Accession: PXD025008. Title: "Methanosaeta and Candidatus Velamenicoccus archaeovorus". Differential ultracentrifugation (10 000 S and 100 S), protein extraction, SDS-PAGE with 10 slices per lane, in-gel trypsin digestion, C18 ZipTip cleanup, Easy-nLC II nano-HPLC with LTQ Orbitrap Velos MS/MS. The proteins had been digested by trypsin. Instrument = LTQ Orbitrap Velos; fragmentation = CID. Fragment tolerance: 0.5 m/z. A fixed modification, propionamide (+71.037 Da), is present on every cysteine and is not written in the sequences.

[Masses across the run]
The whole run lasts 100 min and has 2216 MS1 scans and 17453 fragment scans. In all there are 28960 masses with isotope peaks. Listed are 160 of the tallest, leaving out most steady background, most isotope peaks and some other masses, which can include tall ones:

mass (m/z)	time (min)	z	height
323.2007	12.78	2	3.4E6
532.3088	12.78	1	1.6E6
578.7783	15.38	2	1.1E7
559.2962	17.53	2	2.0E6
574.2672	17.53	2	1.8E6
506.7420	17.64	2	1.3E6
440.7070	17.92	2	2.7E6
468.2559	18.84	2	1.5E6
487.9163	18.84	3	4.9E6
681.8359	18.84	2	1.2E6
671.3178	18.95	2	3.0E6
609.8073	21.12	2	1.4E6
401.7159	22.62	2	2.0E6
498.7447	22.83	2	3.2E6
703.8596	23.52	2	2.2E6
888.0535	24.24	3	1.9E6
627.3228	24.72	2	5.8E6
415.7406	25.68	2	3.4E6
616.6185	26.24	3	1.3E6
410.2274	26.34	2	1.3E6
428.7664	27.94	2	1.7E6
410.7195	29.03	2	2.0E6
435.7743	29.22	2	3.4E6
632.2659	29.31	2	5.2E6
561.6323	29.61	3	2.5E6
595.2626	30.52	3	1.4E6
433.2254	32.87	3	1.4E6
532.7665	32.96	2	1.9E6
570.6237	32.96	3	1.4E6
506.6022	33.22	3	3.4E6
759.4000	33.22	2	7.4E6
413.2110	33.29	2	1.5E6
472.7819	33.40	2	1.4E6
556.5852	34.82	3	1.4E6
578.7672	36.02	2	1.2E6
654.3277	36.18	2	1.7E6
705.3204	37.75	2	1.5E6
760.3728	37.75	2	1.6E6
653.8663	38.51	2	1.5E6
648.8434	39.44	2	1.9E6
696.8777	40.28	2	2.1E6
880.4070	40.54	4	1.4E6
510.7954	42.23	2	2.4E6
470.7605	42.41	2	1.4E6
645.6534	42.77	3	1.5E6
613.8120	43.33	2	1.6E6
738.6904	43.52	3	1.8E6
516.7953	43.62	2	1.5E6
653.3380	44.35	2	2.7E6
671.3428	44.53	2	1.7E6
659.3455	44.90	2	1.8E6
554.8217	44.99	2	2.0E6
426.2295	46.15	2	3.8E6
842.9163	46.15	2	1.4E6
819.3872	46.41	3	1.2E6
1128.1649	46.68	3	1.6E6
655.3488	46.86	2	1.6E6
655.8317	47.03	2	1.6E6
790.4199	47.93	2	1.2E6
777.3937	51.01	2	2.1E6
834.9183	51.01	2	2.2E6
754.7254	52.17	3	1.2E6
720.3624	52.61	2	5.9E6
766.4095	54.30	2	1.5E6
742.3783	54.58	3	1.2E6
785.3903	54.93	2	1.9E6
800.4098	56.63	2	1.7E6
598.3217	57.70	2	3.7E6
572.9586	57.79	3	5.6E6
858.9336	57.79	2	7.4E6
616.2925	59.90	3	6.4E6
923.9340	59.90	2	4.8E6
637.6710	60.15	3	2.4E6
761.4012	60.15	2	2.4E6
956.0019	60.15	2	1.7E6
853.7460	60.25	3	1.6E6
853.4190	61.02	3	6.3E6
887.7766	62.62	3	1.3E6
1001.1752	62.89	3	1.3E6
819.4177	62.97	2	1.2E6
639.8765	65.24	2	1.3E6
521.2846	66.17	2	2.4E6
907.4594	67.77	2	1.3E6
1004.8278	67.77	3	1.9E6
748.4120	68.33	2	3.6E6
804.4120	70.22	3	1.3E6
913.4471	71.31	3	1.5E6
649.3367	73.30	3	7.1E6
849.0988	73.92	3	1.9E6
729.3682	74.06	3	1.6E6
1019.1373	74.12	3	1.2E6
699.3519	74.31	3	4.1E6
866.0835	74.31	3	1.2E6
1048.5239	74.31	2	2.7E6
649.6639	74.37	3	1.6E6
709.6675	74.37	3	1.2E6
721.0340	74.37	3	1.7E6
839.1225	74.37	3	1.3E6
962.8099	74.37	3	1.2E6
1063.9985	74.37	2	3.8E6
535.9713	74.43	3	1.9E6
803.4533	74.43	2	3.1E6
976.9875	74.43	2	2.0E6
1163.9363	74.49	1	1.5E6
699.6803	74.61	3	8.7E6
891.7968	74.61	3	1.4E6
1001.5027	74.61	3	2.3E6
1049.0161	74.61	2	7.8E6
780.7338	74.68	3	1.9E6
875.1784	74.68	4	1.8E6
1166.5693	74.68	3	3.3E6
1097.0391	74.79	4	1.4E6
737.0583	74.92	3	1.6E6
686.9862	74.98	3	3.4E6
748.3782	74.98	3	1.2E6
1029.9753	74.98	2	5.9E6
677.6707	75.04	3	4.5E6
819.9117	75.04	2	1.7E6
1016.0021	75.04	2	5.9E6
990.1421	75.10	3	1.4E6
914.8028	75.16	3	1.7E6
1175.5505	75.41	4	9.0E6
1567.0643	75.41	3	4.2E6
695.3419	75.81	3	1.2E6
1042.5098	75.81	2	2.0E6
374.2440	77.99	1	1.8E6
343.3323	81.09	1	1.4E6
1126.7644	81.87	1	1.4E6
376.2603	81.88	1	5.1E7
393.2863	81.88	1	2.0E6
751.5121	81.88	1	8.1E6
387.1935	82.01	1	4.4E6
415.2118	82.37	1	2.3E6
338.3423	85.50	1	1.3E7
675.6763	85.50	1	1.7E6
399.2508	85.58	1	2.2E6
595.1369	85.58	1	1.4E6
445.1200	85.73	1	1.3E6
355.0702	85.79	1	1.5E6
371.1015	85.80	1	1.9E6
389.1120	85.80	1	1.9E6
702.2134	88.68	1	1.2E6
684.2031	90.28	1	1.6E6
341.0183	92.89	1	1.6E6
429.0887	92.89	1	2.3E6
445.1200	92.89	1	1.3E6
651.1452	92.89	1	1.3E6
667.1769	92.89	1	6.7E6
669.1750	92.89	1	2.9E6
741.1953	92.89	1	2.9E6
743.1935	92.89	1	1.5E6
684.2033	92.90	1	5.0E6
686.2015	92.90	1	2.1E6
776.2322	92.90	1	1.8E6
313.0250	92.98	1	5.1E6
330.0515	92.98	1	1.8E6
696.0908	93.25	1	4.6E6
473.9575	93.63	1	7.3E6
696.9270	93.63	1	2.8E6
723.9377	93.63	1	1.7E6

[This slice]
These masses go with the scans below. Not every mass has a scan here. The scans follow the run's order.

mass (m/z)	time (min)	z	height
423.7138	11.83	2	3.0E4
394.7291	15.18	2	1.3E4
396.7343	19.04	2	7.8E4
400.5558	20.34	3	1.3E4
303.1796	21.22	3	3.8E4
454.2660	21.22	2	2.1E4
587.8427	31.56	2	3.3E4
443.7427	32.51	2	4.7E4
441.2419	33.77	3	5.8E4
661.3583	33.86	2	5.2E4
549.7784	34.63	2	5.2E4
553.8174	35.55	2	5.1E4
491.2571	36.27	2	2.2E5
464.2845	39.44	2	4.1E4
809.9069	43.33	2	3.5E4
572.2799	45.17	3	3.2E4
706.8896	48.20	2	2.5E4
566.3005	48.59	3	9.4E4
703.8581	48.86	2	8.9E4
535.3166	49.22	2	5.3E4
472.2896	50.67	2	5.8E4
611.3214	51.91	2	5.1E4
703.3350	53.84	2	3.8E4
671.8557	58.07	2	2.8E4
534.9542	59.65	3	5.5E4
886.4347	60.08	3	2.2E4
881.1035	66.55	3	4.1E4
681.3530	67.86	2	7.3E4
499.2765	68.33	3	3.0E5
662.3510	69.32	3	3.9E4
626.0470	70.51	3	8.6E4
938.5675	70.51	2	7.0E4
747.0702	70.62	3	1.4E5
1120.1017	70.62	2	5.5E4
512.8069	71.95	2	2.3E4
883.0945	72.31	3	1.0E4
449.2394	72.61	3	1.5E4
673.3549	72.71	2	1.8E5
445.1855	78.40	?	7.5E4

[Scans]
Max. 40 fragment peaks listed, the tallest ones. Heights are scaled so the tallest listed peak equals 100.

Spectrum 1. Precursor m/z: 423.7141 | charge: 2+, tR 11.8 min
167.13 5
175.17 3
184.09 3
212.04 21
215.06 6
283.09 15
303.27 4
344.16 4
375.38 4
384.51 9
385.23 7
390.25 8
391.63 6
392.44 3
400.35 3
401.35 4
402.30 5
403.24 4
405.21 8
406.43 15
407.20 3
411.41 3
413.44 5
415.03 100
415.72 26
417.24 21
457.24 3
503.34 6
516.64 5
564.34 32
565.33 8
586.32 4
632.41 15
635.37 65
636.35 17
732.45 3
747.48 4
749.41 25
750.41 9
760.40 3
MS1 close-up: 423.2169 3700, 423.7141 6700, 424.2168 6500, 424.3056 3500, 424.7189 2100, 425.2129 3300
Assignments:
y1 +R: 175.17
y2 +Q: 303.27
y3 +N: 417.24
y4 +F: 564.34
y5 +A: 635.37
y6 +N: 749.41
y6^2: 375.38
b2 +PN: 212.04
b3 +A: 283.09
y6-NH3: 732.45
a2: 184.09
a4: 402.30
precursor-H2O^2: 415.03
y4+i: 565.33
y5+i: 636.35
y6+i: 750.41
Proposed peptides:
#1 PNAFNQR (almost certain, 99%)

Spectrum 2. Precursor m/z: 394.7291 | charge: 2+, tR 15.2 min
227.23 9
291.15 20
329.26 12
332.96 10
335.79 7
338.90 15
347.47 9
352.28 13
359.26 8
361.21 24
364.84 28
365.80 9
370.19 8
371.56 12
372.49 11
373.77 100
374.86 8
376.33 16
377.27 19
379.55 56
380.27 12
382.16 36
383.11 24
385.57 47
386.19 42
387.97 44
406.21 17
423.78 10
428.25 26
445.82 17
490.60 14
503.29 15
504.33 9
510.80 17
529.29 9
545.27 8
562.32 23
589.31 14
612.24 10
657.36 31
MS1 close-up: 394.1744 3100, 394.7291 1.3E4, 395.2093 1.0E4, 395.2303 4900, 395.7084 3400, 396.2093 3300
Assignments: -
Proposed peptides: not identified

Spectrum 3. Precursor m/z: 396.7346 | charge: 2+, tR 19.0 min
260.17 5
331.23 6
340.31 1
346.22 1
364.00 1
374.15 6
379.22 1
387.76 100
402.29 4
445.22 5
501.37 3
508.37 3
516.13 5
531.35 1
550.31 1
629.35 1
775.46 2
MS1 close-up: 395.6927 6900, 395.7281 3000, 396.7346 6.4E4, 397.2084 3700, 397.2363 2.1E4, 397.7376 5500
Assignments:
y2 +IK: 260.17
y3 +A: 331.23
y4 +A: 402.29
y5 +V: 501.37
b3-NH3: 374.15
b4-NH3: 445.22
b5-NH3: 516.13
precursor-H2O^2: 387.76
Proposed peptides:
#1 QYVAAIK (highly likely, 95%)

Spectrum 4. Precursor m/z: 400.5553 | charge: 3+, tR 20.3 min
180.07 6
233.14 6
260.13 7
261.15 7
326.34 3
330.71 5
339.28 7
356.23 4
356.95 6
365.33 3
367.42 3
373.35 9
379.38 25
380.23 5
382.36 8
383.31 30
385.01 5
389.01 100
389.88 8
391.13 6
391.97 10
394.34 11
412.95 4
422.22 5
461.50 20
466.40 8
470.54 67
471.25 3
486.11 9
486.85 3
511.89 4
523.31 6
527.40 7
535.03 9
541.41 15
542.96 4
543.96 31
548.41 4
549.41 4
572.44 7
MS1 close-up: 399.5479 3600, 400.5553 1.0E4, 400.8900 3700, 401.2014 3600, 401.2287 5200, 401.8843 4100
Assignments:
y3 +QFK: 422.22
y4 +T: 523.31
y5^2 +Q: 326.34
y6^2 +N: 383.31
y9^2 +HAI: 543.96
b5: 549.41
b6^2 +Q: 339.28
b9^2 +TQF: 527.40
y8-H2O^2: 466.40
y9-H2O^2: 535.03
b2-H2O: 233.14
Proposed peptides:
#1 IHAINQTQFK (almost certain, 99%)

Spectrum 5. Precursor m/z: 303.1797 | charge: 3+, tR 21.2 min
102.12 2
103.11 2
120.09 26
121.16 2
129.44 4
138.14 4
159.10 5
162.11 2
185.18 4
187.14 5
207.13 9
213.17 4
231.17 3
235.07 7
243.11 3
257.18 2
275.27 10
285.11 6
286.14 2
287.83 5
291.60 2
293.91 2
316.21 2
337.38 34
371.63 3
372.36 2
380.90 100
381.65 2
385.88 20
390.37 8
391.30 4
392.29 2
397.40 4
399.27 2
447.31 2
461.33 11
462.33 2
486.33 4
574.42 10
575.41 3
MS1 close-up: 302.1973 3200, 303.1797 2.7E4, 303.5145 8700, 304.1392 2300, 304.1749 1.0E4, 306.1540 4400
Assignments:
y2 +KK: 275.27
y2^2: 138.14
y3 +D: 390.37
y4 +A: 461.33
y4^2: 231.17
y5 +L: 574.42
y5^2: 287.83
y6^2 +V: 337.38
y7^2 +S: 380.90
b2 +FS: 235.07
b4 +VL: 447.31
b3-H2O: 316.21
a2: 207.13
imm. F: 120.09
y4+i: 462.33
y5+i: 575.41
Proposed peptides:
#1 FSVLADKK (almost certain, 99%)

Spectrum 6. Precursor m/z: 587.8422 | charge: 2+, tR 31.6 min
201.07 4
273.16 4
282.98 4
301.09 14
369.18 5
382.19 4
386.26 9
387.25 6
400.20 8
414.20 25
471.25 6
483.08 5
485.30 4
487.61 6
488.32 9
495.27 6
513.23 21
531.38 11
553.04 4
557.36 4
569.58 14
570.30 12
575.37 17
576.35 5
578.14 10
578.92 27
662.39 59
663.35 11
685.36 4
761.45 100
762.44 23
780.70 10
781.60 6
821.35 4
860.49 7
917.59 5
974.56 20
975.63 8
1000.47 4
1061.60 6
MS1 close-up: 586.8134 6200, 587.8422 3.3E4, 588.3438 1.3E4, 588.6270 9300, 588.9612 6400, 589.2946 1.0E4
Assignments:
y3 +VIR: 387.25
y4 +T: 488.32
y5 +S: 575.37
y6 +S: 662.39
y7 +V: 761.45
y8 +V: 860.49
y9 +G: 917.59
y10 +G: 974.56
y11 +S: 1061.60
y11^2: 531.38
b2 +IS: 201.07
b5 +GGV: 414.20
b6 +V: 513.23
b11: 1000.47
y3-H2O: 369.18
y4-NH3: 471.25
y5-H2O: 557.36
b6-H2O: 495.27
a5: 386.26
a6: 485.30
precursor-H2O^2: 578.92
y5+i: 576.35
y6+i: 663.35
y7+i: 762.44
y10+i: 975.63
Proposed peptides:
#1 ISGGVVSSTVIR (almost certain, 99%)

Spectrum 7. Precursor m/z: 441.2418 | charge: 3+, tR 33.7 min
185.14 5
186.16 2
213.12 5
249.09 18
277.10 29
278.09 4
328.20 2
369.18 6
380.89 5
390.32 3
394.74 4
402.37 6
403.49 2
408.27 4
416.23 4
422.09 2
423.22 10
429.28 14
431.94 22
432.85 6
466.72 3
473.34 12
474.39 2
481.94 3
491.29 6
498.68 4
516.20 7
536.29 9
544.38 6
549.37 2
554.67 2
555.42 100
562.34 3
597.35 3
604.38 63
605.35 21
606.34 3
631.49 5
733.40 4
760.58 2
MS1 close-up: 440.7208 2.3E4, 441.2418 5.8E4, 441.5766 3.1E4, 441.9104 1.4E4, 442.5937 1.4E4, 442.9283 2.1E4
Assignments: -
Proposed peptides: unknown

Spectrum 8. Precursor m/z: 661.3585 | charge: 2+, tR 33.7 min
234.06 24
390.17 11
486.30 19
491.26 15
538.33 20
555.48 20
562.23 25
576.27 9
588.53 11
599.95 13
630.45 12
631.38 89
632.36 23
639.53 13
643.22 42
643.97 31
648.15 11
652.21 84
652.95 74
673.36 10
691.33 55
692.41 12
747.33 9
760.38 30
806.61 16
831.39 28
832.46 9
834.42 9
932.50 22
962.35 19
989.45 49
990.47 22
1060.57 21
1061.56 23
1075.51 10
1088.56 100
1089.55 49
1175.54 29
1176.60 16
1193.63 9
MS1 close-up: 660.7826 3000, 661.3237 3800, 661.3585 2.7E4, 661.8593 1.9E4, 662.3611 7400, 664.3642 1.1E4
Assignments:
y2 +SK: 234.06
y4 +GV: 390.17
y5 +T: 491.26
y6 +A: 562.23
y7 +E: 691.33
b5: 631.38
b6 +E: 760.38
b7 +A: 831.39
b8 +T: 932.50
b9 +G: 989.45
b10 +V: 1088.56
b11 +S: 1175.54
b11^2: 588.53
y7-H2O: 673.36
a10: 1060.57
precursor-H2O^2: 652.21
b5+i: 632.36
y7+i: 692.41
b7+i: 832.46
b9+i: 990.47
b10+i: 1089.55
b11+i: 1176.60
Proposed peptides:
#1 RLVFDEATGVSK (almost certain, 99%)

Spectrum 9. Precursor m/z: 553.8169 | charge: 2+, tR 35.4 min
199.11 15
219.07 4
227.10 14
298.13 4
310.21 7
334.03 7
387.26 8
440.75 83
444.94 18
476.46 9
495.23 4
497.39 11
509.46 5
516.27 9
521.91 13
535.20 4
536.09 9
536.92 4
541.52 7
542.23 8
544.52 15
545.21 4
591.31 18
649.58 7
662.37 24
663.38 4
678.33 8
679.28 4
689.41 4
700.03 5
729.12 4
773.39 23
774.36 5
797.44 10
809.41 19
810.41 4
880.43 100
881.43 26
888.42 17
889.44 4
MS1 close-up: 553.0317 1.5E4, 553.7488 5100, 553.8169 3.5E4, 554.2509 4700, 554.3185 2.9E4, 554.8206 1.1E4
Assignments:
y2 +YK: 310.21
y5 +PAI: 591.31
y6 +A: 662.37
y7 +M[+15.9949]: 809.41
y8 +A: 880.43
y8^2: 440.75
y9^2 +I: 497.39
b2 +LI: 227.10
b3 +A: 298.13
b5 +M[+15.9949]A: 516.27
b8 +PAI: 797.44
a2: 199.11
y6+i: 663.38
y7+i: 810.41
y8+i: 881.43
Proposed peptides:
#1 LIAM[+15.9949]APAIYK (almost certain, 99%)

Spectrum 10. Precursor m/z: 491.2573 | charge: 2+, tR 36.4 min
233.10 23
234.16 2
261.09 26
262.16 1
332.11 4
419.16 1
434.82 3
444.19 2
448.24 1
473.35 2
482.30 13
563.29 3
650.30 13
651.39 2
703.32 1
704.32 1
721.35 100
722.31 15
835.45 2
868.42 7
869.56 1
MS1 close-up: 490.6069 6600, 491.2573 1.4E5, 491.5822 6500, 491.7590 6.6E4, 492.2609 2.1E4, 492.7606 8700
Assignments:
y5: 563.29
y6 +S: 650.30
y7 +A: 721.35
y8 +F: 868.42
y8^2: 434.82
b2 +LF: 261.09
b4 +AS: 419.16
y7-H2O: 703.32
a2: 233.10
precursor-H2O^2: 482.30
y6+i: 651.39
y7+i: 722.31
y8+i: 869.56
Proposed peptides:
#1 LFASDVAMK (almost certain, 99%)

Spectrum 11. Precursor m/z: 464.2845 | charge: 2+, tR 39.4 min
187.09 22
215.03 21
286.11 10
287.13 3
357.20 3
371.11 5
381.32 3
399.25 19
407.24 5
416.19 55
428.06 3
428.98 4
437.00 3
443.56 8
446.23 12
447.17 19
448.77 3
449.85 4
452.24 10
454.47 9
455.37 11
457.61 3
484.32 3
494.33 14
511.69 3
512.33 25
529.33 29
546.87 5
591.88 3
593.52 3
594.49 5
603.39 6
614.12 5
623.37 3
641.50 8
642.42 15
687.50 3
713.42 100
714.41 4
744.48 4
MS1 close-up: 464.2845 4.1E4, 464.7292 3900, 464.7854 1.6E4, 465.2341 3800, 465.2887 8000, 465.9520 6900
Assignments:
y4: 416.19
y5 +L: 529.33
y6 +L: 642.42
y7 +A: 713.42
y7^2: 357.20
b2 +TI: 215.03
b3 +A: 286.11
b4 +L: 399.25
b5 +L: 512.33
b4-H2O: 381.32
b5-H2O: 494.33
a2: 187.09
a5: 484.32
precursor-H2O^2: 455.37
y7+i: 714.41
Proposed peptides:
#1 TIALLPGSR (almost certain, 99%)

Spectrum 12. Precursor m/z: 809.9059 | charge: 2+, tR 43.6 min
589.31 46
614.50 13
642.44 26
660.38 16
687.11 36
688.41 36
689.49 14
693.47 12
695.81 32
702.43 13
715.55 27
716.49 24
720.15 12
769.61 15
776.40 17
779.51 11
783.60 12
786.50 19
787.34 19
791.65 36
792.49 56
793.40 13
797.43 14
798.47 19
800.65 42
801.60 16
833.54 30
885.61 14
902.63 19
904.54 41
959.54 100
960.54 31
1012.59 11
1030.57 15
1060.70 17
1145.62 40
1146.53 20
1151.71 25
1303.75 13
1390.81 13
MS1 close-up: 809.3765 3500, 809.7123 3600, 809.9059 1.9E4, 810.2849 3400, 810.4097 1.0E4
Assignments:
y6: 589.31
y7 +V: 688.41
y9 +VD: 902.63
y10 +G: 959.54
y11 +W: 1145.62
y13 +GT: 1303.75
y14 +S: 1390.81
y14^2: 695.81
b6: 660.38
b10: 1030.57
b6-H2O: 642.44
b8-H2O: 798.47
b10-H2O: 1012.59
precursor-H2O^2: 800.65
y7+i: 689.49
y10+i: 960.54
y11+i: 1146.53
Proposed peptides:
#1 VESGTWGVDVGTNAVK (highly likely, 90%)

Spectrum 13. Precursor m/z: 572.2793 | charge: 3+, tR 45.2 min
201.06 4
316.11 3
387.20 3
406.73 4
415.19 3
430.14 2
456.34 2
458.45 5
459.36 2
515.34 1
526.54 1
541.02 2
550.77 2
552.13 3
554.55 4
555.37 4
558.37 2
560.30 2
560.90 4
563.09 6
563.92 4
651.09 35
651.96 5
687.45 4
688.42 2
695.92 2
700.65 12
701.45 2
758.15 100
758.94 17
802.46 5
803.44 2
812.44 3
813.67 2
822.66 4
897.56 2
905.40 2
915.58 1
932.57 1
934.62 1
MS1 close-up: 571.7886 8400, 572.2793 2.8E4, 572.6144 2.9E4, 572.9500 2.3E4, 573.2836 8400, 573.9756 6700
Assignments:
y11^2: 651.09
y12^2 +V: 700.65
y13^2 +D: 758.15
y14^2 +E: 822.66
b2 +AE: 201.06
b3 +D: 316.11
b4 +V: 415.19
a4: 387.20
Proposed peptides:
#1 AEDVYGYTRDELVGK (highly likely, 90%)

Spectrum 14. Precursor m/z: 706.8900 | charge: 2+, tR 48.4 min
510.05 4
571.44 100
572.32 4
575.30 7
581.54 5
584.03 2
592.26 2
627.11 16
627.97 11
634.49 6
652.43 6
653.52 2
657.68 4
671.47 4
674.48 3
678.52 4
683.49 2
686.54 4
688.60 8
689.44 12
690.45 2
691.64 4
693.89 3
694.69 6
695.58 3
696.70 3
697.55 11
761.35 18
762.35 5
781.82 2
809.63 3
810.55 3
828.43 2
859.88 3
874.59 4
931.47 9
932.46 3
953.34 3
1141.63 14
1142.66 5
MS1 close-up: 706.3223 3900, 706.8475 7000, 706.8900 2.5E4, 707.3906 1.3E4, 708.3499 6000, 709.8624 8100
Assignments:
y5: 575.30
y7 +GE: 761.35
y8 +I: 874.59
y9 +G: 931.47
y11 +PI: 1141.63
y11^2: 571.44
y13^2 +TI: 678.52
b7: 652.43
b7+i: 653.52
y7+i: 762.35
y9+i: 932.46
y11+i: 1142.66
Proposed peptides:
#1 GTIPIGIGEDSVVR (almost certain, 99%)

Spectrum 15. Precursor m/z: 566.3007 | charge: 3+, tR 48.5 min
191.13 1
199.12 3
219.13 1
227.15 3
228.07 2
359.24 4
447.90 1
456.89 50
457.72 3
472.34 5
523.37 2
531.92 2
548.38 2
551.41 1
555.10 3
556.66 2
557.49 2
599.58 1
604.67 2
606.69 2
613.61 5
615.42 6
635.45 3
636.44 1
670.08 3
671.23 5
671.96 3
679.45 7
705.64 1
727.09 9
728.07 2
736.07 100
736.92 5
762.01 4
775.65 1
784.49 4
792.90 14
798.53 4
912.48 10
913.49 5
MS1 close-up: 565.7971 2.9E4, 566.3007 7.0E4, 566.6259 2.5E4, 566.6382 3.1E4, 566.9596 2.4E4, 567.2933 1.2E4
Assignments:
y3 +ALR: 359.24
y4 +L: 472.34
y5 +Y: 635.45
y6 +Y: 798.53
y7^2 +D: 456.89
y11^2: 671.23
y12^2 +E: 736.07
y13^2 +I: 792.90
b2 +LI: 227.15
b7: 784.49
b11^2: 670.08
b13^2 +AL: 762.01
y12-H2O^2: 727.09
a2: 199.12
y5+i: 636.44
Proposed peptides:
#1 LIEDNKADYYLALR (almost certain, 99%)

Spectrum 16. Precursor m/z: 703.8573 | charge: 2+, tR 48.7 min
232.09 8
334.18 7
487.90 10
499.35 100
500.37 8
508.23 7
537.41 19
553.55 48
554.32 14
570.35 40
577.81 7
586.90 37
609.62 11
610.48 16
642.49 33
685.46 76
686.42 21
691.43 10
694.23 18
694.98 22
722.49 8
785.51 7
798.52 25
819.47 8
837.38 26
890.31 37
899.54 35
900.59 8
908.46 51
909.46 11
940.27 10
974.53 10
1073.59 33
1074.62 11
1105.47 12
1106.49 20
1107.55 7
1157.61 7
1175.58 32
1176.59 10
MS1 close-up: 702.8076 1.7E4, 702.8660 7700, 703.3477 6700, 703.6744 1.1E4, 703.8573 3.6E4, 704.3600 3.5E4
Assignments:
y2 +GR: 232.09
y5 +PGI: 499.35
y6 +A: 570.35
y7 +D: 685.46
y8 +L: 798.52
y9 +T: 899.54
y10 +C: 1073.59
y10^2: 537.41
y11^2 +V: 586.90
b3 +SFV: 334.18
b4 +C: 508.23
b6 +TL: 722.49
b7 +D: 837.38
b8 +A: 908.46
b11 +PGI: 1175.58
y11-H2O^2: 577.81
b7-H2O: 819.47
b11-H2O: 1157.61
precursor-H2O^2: 694.98
y5+i: 500.37
y7+i: 686.42
y9+i: 900.59
b8+i: 909.46
y10+i: 1074.62
b11+i: 1176.59
Proposed peptides:
#1 SFVCTLDAPGIGR (almost certain, 99%)

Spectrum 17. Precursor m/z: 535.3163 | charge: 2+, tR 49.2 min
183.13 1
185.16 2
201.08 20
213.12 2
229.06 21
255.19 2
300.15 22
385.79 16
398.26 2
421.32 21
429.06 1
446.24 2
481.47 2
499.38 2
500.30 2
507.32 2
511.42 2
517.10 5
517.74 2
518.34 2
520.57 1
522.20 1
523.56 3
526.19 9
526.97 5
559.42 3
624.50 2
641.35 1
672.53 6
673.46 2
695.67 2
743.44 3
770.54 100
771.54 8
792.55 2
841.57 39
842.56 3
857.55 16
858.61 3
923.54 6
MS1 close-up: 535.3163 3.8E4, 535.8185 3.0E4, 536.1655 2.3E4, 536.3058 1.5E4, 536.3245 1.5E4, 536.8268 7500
Assignments:
y4: 446.24
y5 +L: 559.42
y7 +PN: 770.54
y7^2: 385.79
y8 +A: 841.57
y8^2: 421.32
b2 +DL: 229.06
b3 +A: 300.15
b6 +PNL: 624.50
b9 +SLV: 923.54
a2: 201.08
precursor-H2O^2: 526.19
y7+i: 771.54
y8+i: 842.56
Proposed peptides:
#1 DLAPNLSLVK (almost certain, 99%)

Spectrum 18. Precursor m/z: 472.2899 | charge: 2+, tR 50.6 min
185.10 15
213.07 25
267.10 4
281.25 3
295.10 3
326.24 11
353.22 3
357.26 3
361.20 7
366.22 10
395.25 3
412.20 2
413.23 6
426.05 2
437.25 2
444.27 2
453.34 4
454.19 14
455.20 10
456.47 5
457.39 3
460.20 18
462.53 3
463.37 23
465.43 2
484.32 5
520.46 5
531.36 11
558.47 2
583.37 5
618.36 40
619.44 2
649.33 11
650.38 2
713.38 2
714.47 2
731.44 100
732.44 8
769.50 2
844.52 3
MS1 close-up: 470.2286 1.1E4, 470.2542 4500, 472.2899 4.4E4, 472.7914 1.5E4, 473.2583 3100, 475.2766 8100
Assignments:
y2 +WR: 361.20
y3 +V: 460.20
y4 +A: 531.36
y5 +S: 618.36
y6 +L: 731.44
y6^2: 366.22
y7 +L: 844.52
b2 +VL: 213.07
b3 +L: 326.24
b4 +S: 413.23
b5 +A: 484.32
b6 +V: 583.37
b7 +W: 769.50
y6-H2O: 713.38
y6-NH3: 714.47
b4-H2O: 395.25
a2: 185.10
precursor-H2O^2: 463.37
y5+i: 619.44
y6+i: 732.44
Proposed peptides:
#1 VLLSAVWR (almost certain, 99%)

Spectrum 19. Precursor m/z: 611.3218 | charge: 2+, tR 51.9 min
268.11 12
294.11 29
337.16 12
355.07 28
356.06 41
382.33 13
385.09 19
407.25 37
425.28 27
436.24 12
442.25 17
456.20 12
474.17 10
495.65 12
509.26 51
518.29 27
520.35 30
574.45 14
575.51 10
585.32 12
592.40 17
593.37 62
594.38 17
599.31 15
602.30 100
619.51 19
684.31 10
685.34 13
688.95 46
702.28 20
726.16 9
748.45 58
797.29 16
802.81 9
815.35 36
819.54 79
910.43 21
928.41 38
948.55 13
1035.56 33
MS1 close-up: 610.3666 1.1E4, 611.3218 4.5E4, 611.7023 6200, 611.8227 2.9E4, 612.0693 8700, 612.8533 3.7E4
Assignments:
y2 +FK: 294.11
y3 +I: 407.25
y4 +L: 520.35
y5 +V: 619.51
y6 +E: 748.45
y7 +A: 819.54
y8 +E: 948.55
y9 +S: 1035.56
y9^2: 518.29
b5: 474.17
b7 +EV: 702.28
b8 +L: 815.35
b9 +I: 928.41
b4-H2O: 385.09
b5-H2O: 456.20
b7-H2O: 684.31
b8-H2O: 797.29
b9-H2O: 910.43
precursor-H2O^2: 602.30
Proposed peptides:
#1 ADSEAEVLIFK (almost certain, 99%)

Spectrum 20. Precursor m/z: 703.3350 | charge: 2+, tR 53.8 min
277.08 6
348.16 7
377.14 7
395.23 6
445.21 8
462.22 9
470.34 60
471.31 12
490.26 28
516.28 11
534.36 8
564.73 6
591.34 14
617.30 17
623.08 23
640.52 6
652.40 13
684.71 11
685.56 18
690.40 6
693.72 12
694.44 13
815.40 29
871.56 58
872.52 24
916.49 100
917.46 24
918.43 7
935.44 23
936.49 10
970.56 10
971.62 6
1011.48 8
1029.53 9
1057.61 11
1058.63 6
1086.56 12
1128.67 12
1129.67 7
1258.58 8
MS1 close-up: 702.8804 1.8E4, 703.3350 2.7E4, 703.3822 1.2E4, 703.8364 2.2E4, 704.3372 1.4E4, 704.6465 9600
Assignments:
y3 +TFK: 395.23
y6 +DAA: 652.40
y7 +Y: 815.40
y8 +T: 916.49
y9 +I: 1029.53
y10 +G: 1086.56
y11^2 +F: 617.30
b4: 377.14
b5 +I: 490.26
b6 +T: 591.34
b10: 1011.48
y2-NH3: 277.08
a5: 462.22
precursor-H2O^2: 694.44
y8+i: 917.46
Proposed peptides:
#1 GDFGITYDAATFK (almost certain, 99%)

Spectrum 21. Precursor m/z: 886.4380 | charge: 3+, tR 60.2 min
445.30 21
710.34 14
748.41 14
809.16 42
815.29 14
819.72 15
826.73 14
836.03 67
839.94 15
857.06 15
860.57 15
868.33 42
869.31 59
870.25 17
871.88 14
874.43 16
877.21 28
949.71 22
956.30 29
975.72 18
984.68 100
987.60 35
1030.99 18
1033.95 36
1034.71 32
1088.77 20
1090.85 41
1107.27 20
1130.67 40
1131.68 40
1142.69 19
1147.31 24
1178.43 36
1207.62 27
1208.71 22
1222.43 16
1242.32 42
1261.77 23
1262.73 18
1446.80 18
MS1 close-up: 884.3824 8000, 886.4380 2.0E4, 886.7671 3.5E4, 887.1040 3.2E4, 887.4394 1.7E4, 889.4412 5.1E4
Assignments:
y5: 445.30
y16^2: 836.03
y18^2 +QV: 949.71
y19^2 +Y: 1030.99
y23^2: 1222.43
b9: 987.60
b10 +T: 1088.77
b16^2: 869.31
b20^2: 1107.27
b21^2 +A: 1142.69
b22^2 +A: 1178.43
b24^2 +GA: 1242.32
b13-H2O: 1446.80
a11: 1207.62
b16-H2O^2 or a8: 860.57
Proposed peptides:
#1 LTPLTAYQVTFNDESGQM[+15.9949]SIAAGAR (highly likely, 90%)

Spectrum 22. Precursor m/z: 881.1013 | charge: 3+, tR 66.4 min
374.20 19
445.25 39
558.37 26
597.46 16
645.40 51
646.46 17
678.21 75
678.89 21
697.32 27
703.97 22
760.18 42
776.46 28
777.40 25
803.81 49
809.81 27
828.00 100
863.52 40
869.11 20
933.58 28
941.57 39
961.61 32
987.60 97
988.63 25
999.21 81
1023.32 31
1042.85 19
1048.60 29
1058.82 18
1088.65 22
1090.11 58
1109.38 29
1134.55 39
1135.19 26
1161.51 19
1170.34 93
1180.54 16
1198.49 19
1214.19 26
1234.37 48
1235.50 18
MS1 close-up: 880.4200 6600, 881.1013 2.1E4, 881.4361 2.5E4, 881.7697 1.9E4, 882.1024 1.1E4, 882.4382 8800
Relative to scan 21, the neutral mass is about 16.01 Da lighter. The peaks in common include scan 21's b9, b10 and y5. Moved by the same mass, divided by the ion's charge: that scan's b21^2 to 1134.55, b22^2 to 1170.34, b24^2 to 1234.37, y16^2 to 828.00, y18^2 to 941.57.
Assignments:
y4: 374.20
y5 +A: 445.25
y6 +I: 558.37
y7 +S: 645.40
y8 +M: 776.46
y10 +GQ: 961.61
y11 +S: 1048.60
y14^2 +NDE: 703.97
y16^2 +TF: 828.00
y18^2 +QV: 941.57
y19^2 +Y: 1023.32
y20^2 +A: 1058.82
y21^2 +T: 1109.38
y23^2 +PL: 1214.19
b6: 597.46
b9 +YQV: 987.60
b10 +T: 1088.65
b17^2: 933.58
b18^2 +M: 999.21
b19^2 +S: 1042.85
b21^2 +IA: 1134.55
b22^2 +A: 1170.34
b23^2 +G: 1198.49
b24^2 +A: 1234.37
b20-H2O^2: 1090.11
y7+i: 646.46
b9+i: 988.63
Proposed peptides:
#1 LTPLTAYQVTFNDESGQMSIAAGAR (almost certain, 99%)

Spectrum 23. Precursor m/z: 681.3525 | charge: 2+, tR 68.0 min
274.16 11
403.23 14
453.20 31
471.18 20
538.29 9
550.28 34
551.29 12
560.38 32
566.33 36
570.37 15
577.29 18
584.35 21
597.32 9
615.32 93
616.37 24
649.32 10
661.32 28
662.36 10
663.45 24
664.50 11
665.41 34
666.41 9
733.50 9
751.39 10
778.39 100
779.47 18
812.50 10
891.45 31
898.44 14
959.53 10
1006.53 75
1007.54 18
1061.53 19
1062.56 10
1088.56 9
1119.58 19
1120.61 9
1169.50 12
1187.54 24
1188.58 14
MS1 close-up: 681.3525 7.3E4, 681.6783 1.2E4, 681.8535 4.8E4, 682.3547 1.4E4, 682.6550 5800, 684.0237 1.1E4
Assignments:
y2 +VR: 274.16
y3 +E: 403.23
y4 +M[+15.9949]: 550.28
y6 +VE: 778.39
y7 +L: 891.45
y8 +D: 1006.53
y9 +I: 1119.58
y9^2: 560.38
b4: 471.18
b5 +L: 584.35
b7 +VE: 812.50
b8 +M[+15.9949]: 959.53
b9 +E: 1088.56
b10 +V: 1187.54
y5-H2O: 661.32
b4-H2O: 453.20
b5-H2O: 566.33
b6-H2O: 665.41
b10-H2O: 1169.50
y4+i: 551.29
y5-H2O+i: 662.36
b6-H2O+i: 666.41
y6+i: 779.47
y8+i: 1007.54
y9+i: 1120.61
b10+i: 1188.58
Proposed peptides:
#1 ELIDLVEM[+15.9949]EVR (almost certain, 99%)

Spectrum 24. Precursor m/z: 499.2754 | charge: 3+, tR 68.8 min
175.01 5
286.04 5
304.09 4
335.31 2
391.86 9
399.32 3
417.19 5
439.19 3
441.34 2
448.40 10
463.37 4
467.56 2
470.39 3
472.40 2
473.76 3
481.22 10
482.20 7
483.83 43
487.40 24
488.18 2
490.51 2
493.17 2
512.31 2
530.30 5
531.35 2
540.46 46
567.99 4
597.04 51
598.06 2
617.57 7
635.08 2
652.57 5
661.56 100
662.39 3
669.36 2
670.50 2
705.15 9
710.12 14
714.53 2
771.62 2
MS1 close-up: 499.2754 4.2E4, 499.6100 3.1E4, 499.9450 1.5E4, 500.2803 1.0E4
Assignments:
y5: 669.36
y6^2 +L: 391.86
y7^2 +I: 448.40
y8^2 +A: 483.83
y12^2: 705.15
b5: 530.30
b5-H2O: 512.31
y9^2 or b10^2: 540.46
y10^2 or b11^2: 597.04
y11^2 or b12^2: 661.56
b5+i: 531.35
Proposed peptides:
#1 SSELLAILDHIER (almost certain, 99%)

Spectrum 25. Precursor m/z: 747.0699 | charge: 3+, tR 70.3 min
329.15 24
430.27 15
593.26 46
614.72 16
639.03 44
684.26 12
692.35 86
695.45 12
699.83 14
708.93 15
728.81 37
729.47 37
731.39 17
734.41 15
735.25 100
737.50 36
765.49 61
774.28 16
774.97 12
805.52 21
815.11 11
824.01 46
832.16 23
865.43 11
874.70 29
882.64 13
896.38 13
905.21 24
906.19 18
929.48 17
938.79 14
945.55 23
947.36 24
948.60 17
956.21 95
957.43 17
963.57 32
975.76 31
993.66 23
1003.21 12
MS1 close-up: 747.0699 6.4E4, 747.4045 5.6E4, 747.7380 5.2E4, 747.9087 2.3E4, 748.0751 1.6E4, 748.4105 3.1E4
Assignments:
y3 +GPR: 329.15
y4 +T: 430.27
y5 +Y: 593.26
y6 +V: 692.35
y7 +I: 805.52
y9 +ST: 993.66
y12^2 +PSV: 639.03
y13^2 +L: 695.45
y17^2: 874.70
y20^2 +SGI: 1003.21
b10: 963.57
b16^2: 774.28
b17^2 +V: 824.01
b19^2 +YT: 956.21
b8-H2O: 731.39
b10-H2O: 945.55
b15-H2O^2: 708.93
b16-H2O^2: 765.49
b17-H2O^2: 815.11
b20-H2O^2: 975.76
Proposed peptides:
#1 SFSGIGTVTLPSVSTIVYTGPR (almost certain, 99%)

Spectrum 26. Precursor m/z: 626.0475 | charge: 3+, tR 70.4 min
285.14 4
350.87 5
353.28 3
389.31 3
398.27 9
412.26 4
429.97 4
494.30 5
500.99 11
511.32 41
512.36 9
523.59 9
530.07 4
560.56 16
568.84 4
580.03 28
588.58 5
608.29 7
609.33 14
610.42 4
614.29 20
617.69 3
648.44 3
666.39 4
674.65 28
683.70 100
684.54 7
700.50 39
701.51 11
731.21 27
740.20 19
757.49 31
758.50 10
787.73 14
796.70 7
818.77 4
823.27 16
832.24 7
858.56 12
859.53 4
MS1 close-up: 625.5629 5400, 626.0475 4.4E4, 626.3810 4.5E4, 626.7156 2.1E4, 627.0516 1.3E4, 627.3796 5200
Assignments:
y3 +TIR: 389.31
y6 +PTL: 700.50
y6^2: 350.87
y7 +G: 757.49
y8 +T: 858.56
y8^2: 429.97
y10^2 +SL: 530.07
y13^2 +PPL: 683.70
y14^2 +I: 740.20
y15^2 +I: 796.70
y16^2 +A: 832.24
b3 +VNA: 285.14
b4 +I: 398.27
b5 +I: 511.32
b6 +P: 608.29
b11^2: 560.56
y13-H2O^2: 674.65
y14-H2O^2: 731.21
y15-H2O^2: 787.73
y16-H2O^2: 823.27
b5-NH3: 494.30
b10-H2O^2: 500.99
b12-H2O^2: 580.03
b5+i: 512.36
y6+i: 701.51
y7+i: 758.50
y8+i: 859.53
Proposed peptides:
#1 VNAIIPPLSLTGPTLTIR (almost certain, 99%)

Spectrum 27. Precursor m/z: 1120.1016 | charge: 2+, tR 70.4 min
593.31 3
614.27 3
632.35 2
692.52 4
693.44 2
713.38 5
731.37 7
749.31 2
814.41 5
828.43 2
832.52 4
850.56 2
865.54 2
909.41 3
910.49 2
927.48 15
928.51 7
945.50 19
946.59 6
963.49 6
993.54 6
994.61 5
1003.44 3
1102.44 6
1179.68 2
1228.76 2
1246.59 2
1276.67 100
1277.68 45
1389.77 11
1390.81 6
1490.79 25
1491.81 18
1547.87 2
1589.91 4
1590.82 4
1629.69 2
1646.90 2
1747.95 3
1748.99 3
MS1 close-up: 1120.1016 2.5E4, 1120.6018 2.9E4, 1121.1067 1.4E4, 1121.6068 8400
Same neutral mass as scan 25, in a different charge state and at about the same time. Shared peaks include scan 25's b10, y5, y6 and y9.
Assignments:
y5: 593.31
y6 +V: 692.52
y9 +STI: 993.54
y12 +PSV: 1276.67
y13 +L: 1389.77
y14 +T: 1490.79
y15 +V: 1589.91
y17 +GT: 1747.95
b8: 749.31
b9 +T: 850.56
b10 +L: 963.49
b13 +PSV: 1246.59
b16 +STI: 1547.87
b17 +V: 1646.90
b7-H2O: 632.35
b8-H2O: 731.37
b9-H2O: 832.52
b10-H2O: 945.50
b13-H2O: 1228.76
y6+i: 693.44
b10-H2O+i: 946.59
y9+i: 994.61
y12+i: 1277.68
y13+i: 1390.81
y14+i: 1491.81
y15+i: 1590.82
y17+i: 1748.99
Proposed peptides:
#1 SFSGIGTVTLPSVSTIVYTGPR (highly likely, 90%)

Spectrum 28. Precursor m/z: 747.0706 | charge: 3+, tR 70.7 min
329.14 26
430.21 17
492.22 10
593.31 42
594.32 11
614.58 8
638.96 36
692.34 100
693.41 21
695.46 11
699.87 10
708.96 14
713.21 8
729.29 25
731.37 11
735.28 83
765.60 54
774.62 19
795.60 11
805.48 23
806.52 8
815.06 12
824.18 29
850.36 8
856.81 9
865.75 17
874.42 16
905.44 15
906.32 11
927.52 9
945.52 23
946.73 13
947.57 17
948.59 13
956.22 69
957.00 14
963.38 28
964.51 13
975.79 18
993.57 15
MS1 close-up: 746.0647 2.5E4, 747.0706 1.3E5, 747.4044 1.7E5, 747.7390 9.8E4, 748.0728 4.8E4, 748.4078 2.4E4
Same neutral mass as scan 27, in a different charge state and at about the same time. Shared peaks include that scan's b9, b10, y5, y6 and y9.
Assignments:
y3 +GPR: 329.14
y4 +T: 430.21
y5 +Y: 593.31
y6 +V: 692.34
y7 +I: 805.48
y9 +ST: 993.57
y12^2 +PSV: 638.96
y13^2 +L: 695.46
y15^2 +VT: 795.60
y17^2 +GT: 874.42
b5: 492.22
b9: 850.36
b10 +L: 963.38
b16^2: 774.62
b17^2 +V: 824.18
b18^2 +Y: 905.44
b19^2 +T: 956.22
b8-H2O: 731.37
b10-H2O: 945.52
b15-H2O^2: 708.96
b16-H2O^2: 765.60
b17-H2O^2: 815.06
y5+i: 594.32
y6+i: 693.41
y7+i: 806.52
b10+i: 964.51
Proposed peptides:
#1 SFSGIGTVTLPSVSTIVYTGPR (almost certain, 99%)

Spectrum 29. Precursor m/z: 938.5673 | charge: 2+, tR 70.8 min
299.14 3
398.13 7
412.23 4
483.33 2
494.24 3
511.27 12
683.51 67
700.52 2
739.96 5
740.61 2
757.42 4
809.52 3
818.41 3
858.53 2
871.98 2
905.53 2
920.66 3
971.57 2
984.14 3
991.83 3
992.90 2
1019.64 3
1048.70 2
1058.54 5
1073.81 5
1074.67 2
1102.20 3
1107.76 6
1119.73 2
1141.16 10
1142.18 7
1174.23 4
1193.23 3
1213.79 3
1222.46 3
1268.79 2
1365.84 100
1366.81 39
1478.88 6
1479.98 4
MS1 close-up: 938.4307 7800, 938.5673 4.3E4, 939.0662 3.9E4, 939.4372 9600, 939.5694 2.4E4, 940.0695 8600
The same neutral mass as scan 26, in a different charge state and at about the same time. The peaks in common include scan 26's b4, b5, y6, y7, y8, y13^2 and y14^2.
Assignments:
y6: 700.52
y7 +G: 757.42
y8 +T: 858.53
y9 +L: 971.57
y10 +S: 1058.54
y12 +PL: 1268.79
y13 +P: 1365.84
y13^2: 683.51
y14 +I: 1478.88
y14^2: 739.96
b4: 398.13
b5 +I: 511.27
b8 +PPL: 818.41
b9 +S: 905.53
b11 +LT: 1119.73
b5-NH3: 494.24
a5: 483.33
y13+i: 1366.81
y14+i: 1479.98
Proposed peptides:
#1 VNAIIPPLSLTGPTLTIR (highly likely, 90%)

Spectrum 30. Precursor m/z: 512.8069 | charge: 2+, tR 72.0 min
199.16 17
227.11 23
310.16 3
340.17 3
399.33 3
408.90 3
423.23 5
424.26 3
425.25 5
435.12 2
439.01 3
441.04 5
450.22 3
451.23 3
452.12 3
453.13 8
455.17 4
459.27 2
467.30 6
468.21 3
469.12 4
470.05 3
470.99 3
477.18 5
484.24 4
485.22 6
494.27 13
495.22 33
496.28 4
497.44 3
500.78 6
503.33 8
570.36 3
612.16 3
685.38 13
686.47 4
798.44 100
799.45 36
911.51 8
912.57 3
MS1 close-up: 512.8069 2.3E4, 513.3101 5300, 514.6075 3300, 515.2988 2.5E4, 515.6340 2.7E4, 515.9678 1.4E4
Assignments:
y2 +YK: 310.16
y3 +L: 423.23
y4 +F: 570.36
y5 +D: 685.38
y6 +L: 798.44
y7 +L: 911.51
b2 +IL: 227.11
b3 +L: 340.17
b4 +D: 455.17
a2: 199.16
y5+i: 686.47
y6+i: 799.45
y7+i: 912.57
Proposed peptides:
#1 ILLDFLYK (almost certain, 99%)

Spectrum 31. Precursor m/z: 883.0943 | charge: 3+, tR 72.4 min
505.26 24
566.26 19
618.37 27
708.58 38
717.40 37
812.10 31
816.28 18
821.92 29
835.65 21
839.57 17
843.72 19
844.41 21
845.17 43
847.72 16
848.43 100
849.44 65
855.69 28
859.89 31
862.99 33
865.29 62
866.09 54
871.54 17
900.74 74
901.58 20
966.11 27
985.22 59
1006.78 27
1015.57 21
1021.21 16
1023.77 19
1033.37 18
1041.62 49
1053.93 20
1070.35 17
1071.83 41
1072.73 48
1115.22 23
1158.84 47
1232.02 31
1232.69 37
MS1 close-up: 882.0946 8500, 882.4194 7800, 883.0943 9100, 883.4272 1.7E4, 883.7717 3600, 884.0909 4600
Assignments:
y4: 505.26
y5 +I: 618.37
y6 +V: 717.40
y7 +M: 848.43
y12^2: 708.58
y17^2: 985.22
y18^2 +L: 1041.62
y19^2 +F: 1115.22
y20^2 +S: 1158.84
y21^2 +F: 1232.02
y21^3: 821.92
b5: 566.26
b15^2: 843.72
b16^2 +I: 900.74
b17^2 +M: 966.11
b18^2 +V: 1015.57
b19^2 +I: 1071.83
y7+i: 849.44
Proposed peptides:
#1 ALFSFLEEHTGPQDNIMVINDEK (almost certain, 99%)

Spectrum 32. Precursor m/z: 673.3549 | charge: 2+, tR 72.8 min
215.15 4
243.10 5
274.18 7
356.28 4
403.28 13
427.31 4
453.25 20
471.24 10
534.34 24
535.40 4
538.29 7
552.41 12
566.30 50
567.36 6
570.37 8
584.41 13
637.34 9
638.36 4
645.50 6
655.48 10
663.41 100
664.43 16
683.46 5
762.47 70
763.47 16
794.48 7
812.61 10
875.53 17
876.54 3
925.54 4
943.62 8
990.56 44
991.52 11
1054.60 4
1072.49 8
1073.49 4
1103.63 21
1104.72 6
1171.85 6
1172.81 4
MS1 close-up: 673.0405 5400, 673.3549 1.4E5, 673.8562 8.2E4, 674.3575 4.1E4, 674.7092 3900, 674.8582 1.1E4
Against scan 23, this peptide measures about 16.00 Da lighter. Recurring here: scan 23's b4, b5, b7, y2 and y3. Shifted by that mass: that scan's b8 to 943.62, b9 to 1072.49, b10 to 1171.85, y4 to 534.34, y6 to 762.47.
Assignments:
y2 +VR: 274.18
y3 +E: 403.28
y4 +M: 534.34
y5 +E: 663.41
y6 +V: 762.47
y7 +L: 875.53
y8 +D: 990.56
y9 +I: 1103.63
y9^2: 552.41
b2 +EL: 243.10
b3 +I: 356.28
b4 +D: 471.24
b5 +L: 584.41
b6 +V: 683.46
b7 +E: 812.61
b8 +M: 943.62
b9 +E: 1072.49
b10 +V: 1171.85
y5-H2O: 645.50
b4-H2O: 453.25
b5-H2O: 566.30
b7-H2O: 794.48
b8-H2O: 925.54
b9-H2O: 1054.60
a2: 215.15
a6: 655.48
y4+i: 535.40
b5-H2O+i: 567.36
y6+i: 763.47
y7+i: 876.54
y8+i: 991.52
b9+i: 1073.49
y9+i: 1104.72
b10+i: 1172.81
Proposed peptides:
#1 ELIDLVEMEVR (almost certain, 99%)

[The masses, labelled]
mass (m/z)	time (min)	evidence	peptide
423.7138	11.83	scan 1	PNAFNQR
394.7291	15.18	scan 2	no label
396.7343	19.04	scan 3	QYVAAIK
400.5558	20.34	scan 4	IHAINQTQFK
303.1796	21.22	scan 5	FSVLADKK
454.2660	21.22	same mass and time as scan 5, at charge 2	FSVLADKK
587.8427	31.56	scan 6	ISGGVVSSTVIR
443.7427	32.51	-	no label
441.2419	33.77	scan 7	no label
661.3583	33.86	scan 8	RLVFDEATGVSK
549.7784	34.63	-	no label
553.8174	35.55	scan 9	LIAM[+15.9949]APAIYK
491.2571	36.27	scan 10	LFASDVAMK
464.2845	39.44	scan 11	TIALLPGSR
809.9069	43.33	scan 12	VESGTWGVDVGTNAVK
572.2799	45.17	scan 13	AEDVYGYTRDELVGK
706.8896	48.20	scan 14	GTIPIGIGEDSVVR
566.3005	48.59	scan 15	LIEDNKADYYLALR
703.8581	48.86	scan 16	SFVCTLDAPGIGR
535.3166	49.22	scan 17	DLAPNLSLVK
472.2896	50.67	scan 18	VLLSAVWR
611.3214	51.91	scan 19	ADSEAEVLIFK
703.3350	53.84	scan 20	GDFGITYDAATFK
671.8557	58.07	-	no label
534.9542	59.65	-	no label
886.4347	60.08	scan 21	LTPLTAYQVTFNDESGQM[+15.9949]SIAAGAR
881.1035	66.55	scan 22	LTPLTAYQVTFNDESGQMSIAAGAR
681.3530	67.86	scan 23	ELIDLVEM[+15.9949]EVR
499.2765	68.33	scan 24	SSELLAILDHIER
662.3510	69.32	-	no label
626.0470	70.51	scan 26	VNAIIPPLSLTGPTLTIR
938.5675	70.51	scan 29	VNAIIPPLSLTGPTLTIR
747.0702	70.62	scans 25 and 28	SFSGIGTVTLPSVSTIVYTGPR
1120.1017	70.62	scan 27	SFSGIGTVTLPSVSTIVYTGPR
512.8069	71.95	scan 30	ILLDFLYK
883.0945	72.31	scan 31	ALFSFLEEHTGPQDNIMVINDEK
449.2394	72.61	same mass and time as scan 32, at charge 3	ELIDLVEMEVR
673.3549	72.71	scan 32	ELIDLVEMEVR
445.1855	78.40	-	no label